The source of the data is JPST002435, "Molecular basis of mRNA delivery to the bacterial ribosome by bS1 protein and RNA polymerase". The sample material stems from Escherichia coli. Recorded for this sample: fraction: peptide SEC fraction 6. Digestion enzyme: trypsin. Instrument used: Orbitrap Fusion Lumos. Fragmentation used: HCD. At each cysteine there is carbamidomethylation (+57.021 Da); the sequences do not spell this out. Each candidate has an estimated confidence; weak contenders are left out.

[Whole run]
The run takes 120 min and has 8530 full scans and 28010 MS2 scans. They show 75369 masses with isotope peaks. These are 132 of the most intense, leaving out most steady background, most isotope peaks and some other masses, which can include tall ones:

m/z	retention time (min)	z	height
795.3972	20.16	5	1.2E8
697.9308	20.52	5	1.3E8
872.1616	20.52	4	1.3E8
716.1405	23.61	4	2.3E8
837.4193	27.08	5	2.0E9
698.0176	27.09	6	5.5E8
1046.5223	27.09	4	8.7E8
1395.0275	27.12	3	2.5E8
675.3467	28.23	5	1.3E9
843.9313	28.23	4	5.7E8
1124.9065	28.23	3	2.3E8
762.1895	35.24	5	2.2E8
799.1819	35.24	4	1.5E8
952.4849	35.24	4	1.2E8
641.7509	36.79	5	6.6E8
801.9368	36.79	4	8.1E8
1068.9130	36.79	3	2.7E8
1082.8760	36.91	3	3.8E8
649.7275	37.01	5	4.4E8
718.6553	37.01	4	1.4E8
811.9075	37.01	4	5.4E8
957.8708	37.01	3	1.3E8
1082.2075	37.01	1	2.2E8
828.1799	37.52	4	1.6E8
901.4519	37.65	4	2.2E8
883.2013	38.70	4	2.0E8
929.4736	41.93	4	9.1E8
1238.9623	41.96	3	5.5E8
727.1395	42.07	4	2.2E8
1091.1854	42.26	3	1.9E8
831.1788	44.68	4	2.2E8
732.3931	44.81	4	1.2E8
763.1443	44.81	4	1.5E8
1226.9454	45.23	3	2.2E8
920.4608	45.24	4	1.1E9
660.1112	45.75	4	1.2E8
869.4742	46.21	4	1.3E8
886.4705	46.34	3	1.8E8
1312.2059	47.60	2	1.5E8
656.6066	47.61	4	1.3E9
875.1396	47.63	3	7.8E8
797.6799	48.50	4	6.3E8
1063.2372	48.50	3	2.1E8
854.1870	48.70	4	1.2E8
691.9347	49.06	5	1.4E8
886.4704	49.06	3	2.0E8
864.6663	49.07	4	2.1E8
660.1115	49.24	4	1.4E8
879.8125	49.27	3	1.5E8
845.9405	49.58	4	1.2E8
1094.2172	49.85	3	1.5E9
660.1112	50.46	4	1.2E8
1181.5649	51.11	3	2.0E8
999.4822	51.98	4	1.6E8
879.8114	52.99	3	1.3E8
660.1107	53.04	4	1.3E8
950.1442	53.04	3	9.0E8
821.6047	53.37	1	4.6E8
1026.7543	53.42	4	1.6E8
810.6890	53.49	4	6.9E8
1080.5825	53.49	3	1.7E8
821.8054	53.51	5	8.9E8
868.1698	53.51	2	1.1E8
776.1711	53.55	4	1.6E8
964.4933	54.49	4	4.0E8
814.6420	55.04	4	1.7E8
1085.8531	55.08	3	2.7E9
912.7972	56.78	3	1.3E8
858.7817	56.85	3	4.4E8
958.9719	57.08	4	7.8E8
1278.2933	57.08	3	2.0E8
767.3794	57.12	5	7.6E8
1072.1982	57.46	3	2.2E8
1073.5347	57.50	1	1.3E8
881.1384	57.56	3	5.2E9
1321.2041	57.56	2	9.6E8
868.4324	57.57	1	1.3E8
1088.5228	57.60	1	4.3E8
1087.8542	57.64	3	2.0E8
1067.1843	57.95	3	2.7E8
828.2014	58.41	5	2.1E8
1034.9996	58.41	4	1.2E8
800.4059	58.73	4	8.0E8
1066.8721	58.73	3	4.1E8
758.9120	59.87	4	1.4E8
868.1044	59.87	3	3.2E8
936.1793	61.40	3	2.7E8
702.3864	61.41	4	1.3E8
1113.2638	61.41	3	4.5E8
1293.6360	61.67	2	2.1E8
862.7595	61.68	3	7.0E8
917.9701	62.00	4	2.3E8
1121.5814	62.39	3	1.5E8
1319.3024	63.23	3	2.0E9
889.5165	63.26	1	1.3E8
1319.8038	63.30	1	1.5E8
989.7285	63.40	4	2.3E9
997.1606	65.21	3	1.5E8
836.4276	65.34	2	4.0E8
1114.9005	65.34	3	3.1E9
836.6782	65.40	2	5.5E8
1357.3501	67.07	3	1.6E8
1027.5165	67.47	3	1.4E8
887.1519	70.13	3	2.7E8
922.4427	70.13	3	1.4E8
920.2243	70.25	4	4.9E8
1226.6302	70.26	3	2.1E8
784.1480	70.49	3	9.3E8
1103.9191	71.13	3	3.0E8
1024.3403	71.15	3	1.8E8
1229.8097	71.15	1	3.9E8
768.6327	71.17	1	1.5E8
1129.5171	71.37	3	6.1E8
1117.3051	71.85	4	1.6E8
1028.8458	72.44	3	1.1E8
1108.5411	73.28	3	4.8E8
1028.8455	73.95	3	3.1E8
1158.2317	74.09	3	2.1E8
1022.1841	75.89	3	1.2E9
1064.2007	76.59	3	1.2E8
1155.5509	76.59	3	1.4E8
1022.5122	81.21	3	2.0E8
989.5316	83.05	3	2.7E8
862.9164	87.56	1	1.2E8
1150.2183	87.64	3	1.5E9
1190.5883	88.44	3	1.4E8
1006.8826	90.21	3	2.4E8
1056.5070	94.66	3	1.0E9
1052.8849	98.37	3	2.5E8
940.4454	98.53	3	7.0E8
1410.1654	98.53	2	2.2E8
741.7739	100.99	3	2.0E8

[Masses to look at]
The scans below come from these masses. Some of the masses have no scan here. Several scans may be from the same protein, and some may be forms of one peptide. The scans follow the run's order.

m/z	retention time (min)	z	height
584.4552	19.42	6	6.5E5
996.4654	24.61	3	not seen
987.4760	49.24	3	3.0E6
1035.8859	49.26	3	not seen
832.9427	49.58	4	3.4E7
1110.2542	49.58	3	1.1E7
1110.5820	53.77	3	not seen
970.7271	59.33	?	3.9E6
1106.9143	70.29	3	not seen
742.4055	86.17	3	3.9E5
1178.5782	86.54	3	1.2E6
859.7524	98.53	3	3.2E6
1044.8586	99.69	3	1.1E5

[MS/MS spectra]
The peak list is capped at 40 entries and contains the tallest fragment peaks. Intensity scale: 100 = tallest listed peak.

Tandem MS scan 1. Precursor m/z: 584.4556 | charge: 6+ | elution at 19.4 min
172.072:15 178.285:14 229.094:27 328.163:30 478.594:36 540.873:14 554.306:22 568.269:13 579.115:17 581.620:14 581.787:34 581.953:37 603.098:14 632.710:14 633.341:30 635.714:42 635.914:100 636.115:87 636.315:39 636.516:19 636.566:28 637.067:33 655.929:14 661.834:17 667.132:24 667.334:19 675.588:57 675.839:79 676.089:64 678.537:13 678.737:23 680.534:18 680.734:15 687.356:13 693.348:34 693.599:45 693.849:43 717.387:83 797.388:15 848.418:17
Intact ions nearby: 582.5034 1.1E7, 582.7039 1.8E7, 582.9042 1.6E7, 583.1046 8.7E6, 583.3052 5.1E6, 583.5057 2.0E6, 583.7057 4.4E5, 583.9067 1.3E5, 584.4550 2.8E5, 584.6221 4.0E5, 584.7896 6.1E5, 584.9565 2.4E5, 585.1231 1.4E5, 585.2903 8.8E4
Peaks accounted for: 172.072 b(2); 229.094 b(3); 328.163 b(4); 478.594 y(14) 3+; 554.306 y(10) 2+; 581.620 parent-NH3 6+; 581.787 parent-NH3 6+ isotope; 581.953 parent-NH3 6+ 2nd isotope; 633.341 y(12) 2+; 717.387 y(14) 2+; 848.418 y(24) 3+
Putative IDs:
* NGGVFEQAGVNFSHVHGEAMPASATAHRPELAGR (60%)
Source protein: Oxygen-dependent coproporphyrinogen-III oxidase (hemF, Q8XBI4), if the peptide is right

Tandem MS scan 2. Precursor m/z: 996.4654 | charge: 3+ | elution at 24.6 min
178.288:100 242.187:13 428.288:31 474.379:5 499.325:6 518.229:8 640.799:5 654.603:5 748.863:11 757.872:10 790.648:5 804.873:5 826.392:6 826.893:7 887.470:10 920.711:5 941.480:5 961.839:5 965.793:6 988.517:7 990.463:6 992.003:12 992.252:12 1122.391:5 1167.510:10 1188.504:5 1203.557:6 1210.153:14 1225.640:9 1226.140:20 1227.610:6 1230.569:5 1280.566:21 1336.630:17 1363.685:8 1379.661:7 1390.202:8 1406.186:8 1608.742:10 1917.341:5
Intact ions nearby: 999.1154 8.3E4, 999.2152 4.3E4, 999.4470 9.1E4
Peaks accounted for: 428.288 y(4); 499.325 y(5); 518.229 b(10)-NH3 2+; 640.799 b(12) 2+; 804.873 y(15) 2+; 826.392 b(16) 2+; 826.893 b(16) 2+ isotope; 887.470 y(8); 988.517 y(9); 990.463 parent-H2O 3+; 1167.510 b(11); 1188.504 b(22) 2+; 1336.630 y(12); 1379.661 b(13); 1608.742 y(15)
Putative IDs:
* GANFDKYAGQDIVSNASCTTN(+0.98)CLAPLAK (90%)
Source protein: Glyceraldehyde-3-phosphate dehydrogenase A (gapA, P0A9B4)

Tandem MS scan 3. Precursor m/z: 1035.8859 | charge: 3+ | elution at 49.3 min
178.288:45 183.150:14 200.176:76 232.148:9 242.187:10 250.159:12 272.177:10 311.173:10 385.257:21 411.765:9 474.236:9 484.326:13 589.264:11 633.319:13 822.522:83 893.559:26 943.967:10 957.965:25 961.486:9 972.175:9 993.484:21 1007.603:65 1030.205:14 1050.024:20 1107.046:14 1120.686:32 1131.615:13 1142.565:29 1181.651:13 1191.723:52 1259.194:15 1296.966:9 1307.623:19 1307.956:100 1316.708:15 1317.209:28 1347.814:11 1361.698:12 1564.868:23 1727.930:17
Peaks accounted for: 311.173 internal-PNV; 385.257 y(3); 411.765 y(8) 2+; 474.236 b(4); 484.326 y(4); 589.264 b(5); 633.319 b(12) 2+; 822.522 y(8); 893.559 y(9); 957.965 b(18) 2+; 993.484 b(19) 2+; 1007.603 y(10); 1030.205 parent-NH3 3+; 1050.024 b(20) 2+; 1107.046 b(21) 2+; 1120.686 y(11); 1131.615 y(22) 2+; 1142.565 b(22) 2+; 1191.723 y(12); 1259.194 y(25) 2+; 1316.708 y(26) 2+; 1317.209 y(26) 2+ isotope; 1347.814 y(14); 1361.698 b(13)-NH3; 1564.868 y(16); 1727.930 y(17)
Putative IDs:
* YPNVDGVVGLNHLYGCGVAINAPAAVVPIR (90%)
Source protein: Galactarate dehydratase (L-threo-forming) (garD, P39829)

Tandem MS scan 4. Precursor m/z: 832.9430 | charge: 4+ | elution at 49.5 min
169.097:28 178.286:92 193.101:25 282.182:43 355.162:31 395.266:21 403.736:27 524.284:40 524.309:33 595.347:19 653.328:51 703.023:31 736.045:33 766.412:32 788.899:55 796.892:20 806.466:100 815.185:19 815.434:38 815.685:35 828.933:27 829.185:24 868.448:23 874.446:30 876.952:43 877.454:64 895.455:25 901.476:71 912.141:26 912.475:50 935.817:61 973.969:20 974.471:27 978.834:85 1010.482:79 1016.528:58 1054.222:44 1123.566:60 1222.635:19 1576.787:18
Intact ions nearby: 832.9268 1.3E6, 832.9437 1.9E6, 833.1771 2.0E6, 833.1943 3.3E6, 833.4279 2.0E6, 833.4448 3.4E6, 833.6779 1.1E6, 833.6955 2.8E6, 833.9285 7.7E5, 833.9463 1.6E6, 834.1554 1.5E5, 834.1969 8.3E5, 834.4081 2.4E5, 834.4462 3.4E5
Peaks accounted for: 169.097 b(2); 282.182 b(3); 395.266 b(4); 403.736 y(7) 2+; 524.309 b(5); 595.347 b(6); 806.466 y(7); 815.185 y(29) 4+; 815.434 y(29) 4+ isotope; 815.685 y(29) 4+ 2nd isotope; 874.446 y(23) 3+; 901.476 y(16) 2+; 912.141 y(24) 3+; 912.475 y(24) 3+ isotope; 935.817 y(25) 3+; 978.834 y(26) 3+; 1016.528 y(27) 3+; 1054.222 y(28) 3+
Putative IDs:
* APILEALNDLGYEKPSPIQAECIPHLLNGR (90%)
Source protein: ATP-dependent RNA helicase DeaD (deaD, Q8XA87)

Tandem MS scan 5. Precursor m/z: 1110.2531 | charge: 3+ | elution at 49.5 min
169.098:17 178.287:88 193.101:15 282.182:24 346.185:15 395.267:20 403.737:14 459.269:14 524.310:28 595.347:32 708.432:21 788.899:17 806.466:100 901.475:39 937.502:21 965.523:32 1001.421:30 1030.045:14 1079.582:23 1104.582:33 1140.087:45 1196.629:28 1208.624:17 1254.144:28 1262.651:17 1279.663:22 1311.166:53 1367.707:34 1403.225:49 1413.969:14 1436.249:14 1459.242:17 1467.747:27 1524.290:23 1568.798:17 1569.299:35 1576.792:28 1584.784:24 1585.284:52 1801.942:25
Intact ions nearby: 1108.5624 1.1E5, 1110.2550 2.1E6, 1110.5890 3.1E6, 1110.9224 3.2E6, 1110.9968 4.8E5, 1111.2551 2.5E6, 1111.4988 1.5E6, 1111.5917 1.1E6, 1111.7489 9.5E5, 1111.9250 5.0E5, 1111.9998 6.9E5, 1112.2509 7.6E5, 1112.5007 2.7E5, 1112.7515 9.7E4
The same neutral mass as scan 4, in a different charge state and at about the same time. The peaks in common include that scan's b(2), b(3), b(4), b(5), b(6), y(7), y(7) 2+ and y(16) 2+.
Peaks accounted for: 169.098 b(2); 282.182 b(3); 346.185 y(3); 395.267 b(4); 403.737 y(7) 2+; 459.269 y(4); 524.310 b(5); 595.347 b(6); 708.432 b(7); 806.466 y(7); 901.475 y(16) 2+; 937.502 b(9); 965.523 y(17) 2+; 1030.045 y(18) 2+; 1079.582 y(9); 1104.582 parent-NH3 3+; 1140.087 y(20) 2+; 1196.629 y(21) 2+; 1208.624 y(10); 1254.144 y(22) 2+; 1279.663 y(11); 1311.166 y(23) 2+; 1367.707 y(24) 2+; 1403.225 y(25) 2+; 1459.242 y(26)-NH3 2+; 1467.747 y(26) 2+; 1524.290 y(27) 2+; 1569.299 b(29)-NH3 2+; 1801.942 y(16)
Putative IDs:
* APILEALNDLGYEKPSPIQAECIPHLLNGR (99%)
Source protein: ATP-dependent RNA helicase DeaD (deaD, Q8XA87)

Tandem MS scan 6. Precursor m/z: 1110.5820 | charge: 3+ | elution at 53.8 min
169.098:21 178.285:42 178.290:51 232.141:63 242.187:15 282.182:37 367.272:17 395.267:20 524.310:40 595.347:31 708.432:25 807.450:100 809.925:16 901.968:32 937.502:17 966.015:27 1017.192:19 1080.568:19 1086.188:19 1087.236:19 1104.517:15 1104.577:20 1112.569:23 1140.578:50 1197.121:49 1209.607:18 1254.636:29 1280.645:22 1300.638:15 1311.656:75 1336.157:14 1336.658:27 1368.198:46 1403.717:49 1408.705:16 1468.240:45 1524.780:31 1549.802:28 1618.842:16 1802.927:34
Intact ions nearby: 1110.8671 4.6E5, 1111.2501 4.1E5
Compared with scan 4, the neutral mass is about 0.98 Da heavier. Shared peaks include that scan's b(2), b(3), b(4), b(5) and b(6). Shifted by that mass, divided by the ion's charge: scan 4's y(7) to 807.450, y(16) 2+ to 901.968.
Peaks accounted for: 169.098 b(2); 232.141 y(2); 282.182 b(3); 367.272 a(4); 395.267 b(4); 524.310 b(5); 595.347 b(6); 708.432 b(7); 807.450 y(7); 809.925 y(14) 2+; 901.968 y(16) 2+; 937.502 b(9); 966.015 y(17) 2+; 1080.568 y(9); 1104.577 parent-H2O 3+; 1140.578 y(20) 2+; 1197.121 y(21) 2+; 1209.607 y(10); 1254.636 y(22) 2+; 1280.645 y(11); 1311.656 y(23) 2+; 1368.198 y(24) 2+; 1403.717 y(25) 2+; 1408.705 y(12); 1468.240 y(26) 2+; 1524.780 y(27) 2+; 1549.802 b(28) 2+; 1618.842 y(14); 1802.927 y(16)
Putative IDs:
* APILEALNDLGYEKPSPIQAECIPHLLN(+0.98)GR (98%)
Source protein: ATP-dependent RNA helicase DeaD (deaD, Q8XA87)

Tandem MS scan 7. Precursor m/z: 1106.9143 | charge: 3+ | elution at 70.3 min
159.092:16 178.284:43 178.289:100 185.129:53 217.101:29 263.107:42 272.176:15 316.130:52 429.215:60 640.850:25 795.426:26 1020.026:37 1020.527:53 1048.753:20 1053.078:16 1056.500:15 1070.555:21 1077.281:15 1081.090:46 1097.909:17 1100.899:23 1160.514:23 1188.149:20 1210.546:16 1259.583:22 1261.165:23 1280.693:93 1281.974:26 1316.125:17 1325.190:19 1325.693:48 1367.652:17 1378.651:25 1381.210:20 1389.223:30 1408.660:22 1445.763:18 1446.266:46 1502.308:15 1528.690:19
Peaks accounted for: 159.092 Imm-W; 316.130 b(2); 429.215 b(3); 640.850 y(11) 2+; 795.426 y(7); 1020.026 b(17) 2+; 1020.527 b(17) 2+ isotope; 1070.555 y(9); 1081.090 y(19) 2+; 1261.165 y(22) 2+; 1280.693 y(11); 1325.190 y(23) 2+; 1325.693 y(23) 2+ isotope; 1389.223 y(24) 2+; 1445.763 y(25) 2+; 1446.266 y(25) 2+ isotope; 1502.308 y(26) 2+
Putative IDs:
* WELLQQM(+15.99)NVGTRPINLEPIFQGYIDSLK (90%)
Source protein: Keratin, type II cytoskeletal 2 epidermal (KRT2, P35908, Homo sapiens) (or a close relative), a common contaminant

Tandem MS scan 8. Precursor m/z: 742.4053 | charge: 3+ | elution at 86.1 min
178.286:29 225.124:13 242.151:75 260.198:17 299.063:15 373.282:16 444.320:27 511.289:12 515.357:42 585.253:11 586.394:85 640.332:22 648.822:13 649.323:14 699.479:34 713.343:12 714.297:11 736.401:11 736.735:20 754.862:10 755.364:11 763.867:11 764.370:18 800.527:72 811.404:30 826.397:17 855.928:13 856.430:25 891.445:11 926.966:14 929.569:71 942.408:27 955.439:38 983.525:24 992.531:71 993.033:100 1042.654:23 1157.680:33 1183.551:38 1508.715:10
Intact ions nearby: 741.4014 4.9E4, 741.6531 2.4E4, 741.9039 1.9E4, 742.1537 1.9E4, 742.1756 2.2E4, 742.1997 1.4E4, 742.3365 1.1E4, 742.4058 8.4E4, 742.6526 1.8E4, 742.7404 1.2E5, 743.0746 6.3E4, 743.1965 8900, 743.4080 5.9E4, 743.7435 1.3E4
Peaks accounted for: 225.124 b(2)-NH3; 242.151 b(2); 260.198 y(2); 373.282 y(3); 444.320 y(4); 511.289 b(5); 515.357 y(5); 585.253 internal-PTAEGE; 586.394 y(6); 640.332 b(6); 699.479 y(7); 736.401 parent-H2O 3+; 736.735 parent-NH3 3+; 800.527 y(8); 826.397 b(8); 929.569 y(9); 955.439 b(9); 983.525 y(19)-H2O 2+; 992.531 y(19) 2+; 993.033 y(19) 2+ isotope; 1042.654 y(10); 1157.680 y(11); 1183.551 b(11); 1508.715 b(14)-H2O
Putative IDs:
* IQPTAEGEELDLETLAAALLK (99%)
Source protein: ATP-dependent RNA helicase DeaD (deaD, Q8XA87)

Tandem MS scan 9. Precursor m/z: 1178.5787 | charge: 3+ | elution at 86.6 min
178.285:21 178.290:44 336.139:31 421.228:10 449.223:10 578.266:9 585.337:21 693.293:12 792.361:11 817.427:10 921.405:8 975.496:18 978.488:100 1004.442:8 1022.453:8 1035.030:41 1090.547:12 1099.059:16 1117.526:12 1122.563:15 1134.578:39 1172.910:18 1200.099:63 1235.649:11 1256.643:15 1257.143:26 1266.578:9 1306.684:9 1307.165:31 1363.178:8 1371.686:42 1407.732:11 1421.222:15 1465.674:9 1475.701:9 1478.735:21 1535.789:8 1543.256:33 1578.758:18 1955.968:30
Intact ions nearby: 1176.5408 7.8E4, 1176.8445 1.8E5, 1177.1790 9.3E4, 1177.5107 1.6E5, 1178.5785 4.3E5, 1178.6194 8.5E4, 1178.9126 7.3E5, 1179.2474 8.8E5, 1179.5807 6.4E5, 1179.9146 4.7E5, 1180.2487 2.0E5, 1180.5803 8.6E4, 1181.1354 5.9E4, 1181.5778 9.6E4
Peaks accounted for: 336.139 b(3); 421.228 a(4); 449.223 b(4); 578.266 b(5); 585.337 y(5); 693.293 b(6); 792.361 b(7); 817.427 y(7); 921.405 b(8); 975.496 y(9); 978.488 y(18) 2+; 1004.442 b(9)-H2O; 1022.453 b(9); 1035.030 y(19) 2+; 1090.547 y(20)-NH3 2+; 1099.059 y(20) 2+; 1117.526 b(10)-H2O; 1122.563 y(10); 1134.578 y(21) 2+; 1172.910 parent-NH3 3+; 1200.099 y(22) 2+; 1235.649 y(11); 1256.643 y(23) 2+; 1257.143 y(23) 2+ isotope; 1266.578 b(11); 1306.684 y(12); 1307.165 y(24) 2+; 1363.178 y(25)-NH3 2+; 1371.686 y(25) 2+; 1407.732 y(13); 1421.222 y(26) 2+; 1465.674 b(13); 1478.735 y(27) 2+; 1535.789 y(14); 1543.256 y(28) 2+; 1578.758 b(14); 1955.968 y(18)
Putative IDs:
* MGFIEDVETIMAQIPEGHQTALFSATMPEAIR (99%)
Source protein: ATP-dependent RNA helicase DeaD (deaD, Q8XA87)

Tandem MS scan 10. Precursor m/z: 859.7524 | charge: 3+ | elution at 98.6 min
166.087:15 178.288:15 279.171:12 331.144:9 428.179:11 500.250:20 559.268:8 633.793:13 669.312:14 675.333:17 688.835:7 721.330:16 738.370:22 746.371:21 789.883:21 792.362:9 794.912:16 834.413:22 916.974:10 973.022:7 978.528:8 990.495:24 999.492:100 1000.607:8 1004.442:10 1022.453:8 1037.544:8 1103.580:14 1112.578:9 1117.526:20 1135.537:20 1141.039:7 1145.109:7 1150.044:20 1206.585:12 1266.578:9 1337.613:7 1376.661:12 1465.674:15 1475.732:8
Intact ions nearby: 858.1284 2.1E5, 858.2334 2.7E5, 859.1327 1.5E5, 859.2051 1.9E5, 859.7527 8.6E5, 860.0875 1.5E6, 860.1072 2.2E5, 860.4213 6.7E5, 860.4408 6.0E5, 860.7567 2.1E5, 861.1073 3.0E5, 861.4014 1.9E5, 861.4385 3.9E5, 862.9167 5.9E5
Relative to scan 9, this peptide measures about 956.48 Da lighter. Shared peaks include scan 9's b(7), b(9), b(11) and b(13). Shifted by that mass, divided by the ion's charge: scan 9's y(10) to 166.087 (y(1) here), y(11) to 279.171 (y(2) here), y(18) to 999.492 (y(9) here), y(18) 2+ to 500.250 (y(9) 2+ here).
Peaks accounted for: 166.087 y(1); 279.171 y(2); 331.144 internal-MAQ; 500.250 y(9) 2+; 792.362 b(7); 999.492 y(9); 1004.442 b(9)-H2O; 1022.453 b(9); 1112.578 y(10); 1117.526 b(10)-H2O; 1135.537 b(10); 1141.039 b(21)-H2O 2+; 1150.044 b(21) 2+; 1206.585 b(22) 2+; 1266.578 b(11); 1337.613 b(12); 1465.674 b(13)
Putative IDs:
* MGFIEDVETIMAQIPEGHQTALF (90%)
Source protein: ATP-dependent RNA helicase DeaD (deaD, Q8XA87)

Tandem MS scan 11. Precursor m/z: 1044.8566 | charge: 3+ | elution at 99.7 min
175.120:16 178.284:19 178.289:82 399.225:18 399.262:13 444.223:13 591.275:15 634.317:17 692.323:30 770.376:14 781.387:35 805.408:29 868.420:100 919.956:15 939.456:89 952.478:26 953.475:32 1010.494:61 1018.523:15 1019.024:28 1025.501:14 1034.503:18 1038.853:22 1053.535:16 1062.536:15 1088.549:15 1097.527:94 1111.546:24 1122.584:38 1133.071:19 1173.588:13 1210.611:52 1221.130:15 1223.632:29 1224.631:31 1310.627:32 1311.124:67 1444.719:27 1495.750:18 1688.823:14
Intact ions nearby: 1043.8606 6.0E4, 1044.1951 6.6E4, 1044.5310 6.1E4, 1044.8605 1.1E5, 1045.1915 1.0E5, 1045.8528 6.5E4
Peaks accounted for: 175.120 y(1); 399.225 internal-VVAE; 591.275 y(5); 692.323 y(6); 770.376 b(14) 2+; 805.408 y(7); 919.956 b(17) 2+; 952.478 y(8); 953.475 y(8) isotope; 1025.501 b(20)-H2O 2+; 1034.503 b(20) 2+; 1038.853 parent-H2O 3+; 1122.584 y(10); 1221.130 b(23) 2+; 1223.632 y(11); 1224.631 y(11) isotope
Putative IDs:
* DPAN(+0.98)LKWDEVGVDVVAEATGLFLTDETAR (70%)
Source protein: Glyceraldehyde-3-phosphate dehydrogenase A (gapA, P0A9B4), if the peptide is right

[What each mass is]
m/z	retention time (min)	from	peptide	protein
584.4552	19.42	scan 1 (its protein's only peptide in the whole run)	NGGVFEQAGVNFSHVHGEAMPASATAHRPELAGR (uncertain)	hemF, if the peptide is right (rests on one peptide)
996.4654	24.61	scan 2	GANFDKYAGQDIVSNASCTTN(+0.98)CLAPLAK	gapA
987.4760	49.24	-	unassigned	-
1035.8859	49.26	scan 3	YPNVDGVVGLNHLYGCGVAINAPAAVVPIR	garD
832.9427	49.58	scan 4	APILEALNDLGYEKPSPIQAECIPHLLNGR	deaD
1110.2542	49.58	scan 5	APILEALNDLGYEKPSPIQAECIPHLLNGR	deaD
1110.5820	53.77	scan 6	APILEALNDLGYEKPSPIQAECIPHLLN(+0.98)GR	deaD
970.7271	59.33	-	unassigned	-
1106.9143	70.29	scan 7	WELLQQM(+15.99)NVGTRPINLEPIFQGYIDSLK	KRT2 of Homo sapiens (or a close relative), a contaminant
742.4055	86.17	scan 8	IQPTAEGEELDLETLAAALLK	deaD
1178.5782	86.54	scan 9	MGFIEDVETIMAQIPEGHQTALFSATMPEAIR	deaD
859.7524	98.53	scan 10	MGFIEDVETIMAQIPEGHQTALF	deaD
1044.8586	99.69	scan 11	DPAN(+0.98)LKWDEVGVDVVAEATGLFLTDETAR (uncertain)	gapA, if the peptide is right

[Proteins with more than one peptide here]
- Scans 4, 5, 6, 8, 9 and 10: 4 peptides of ATP-dependent RNA helicase DeaD (deaD, Q8XA87). These scans cover residues 15-44, 164-195 and 410-430 of its 629 residues.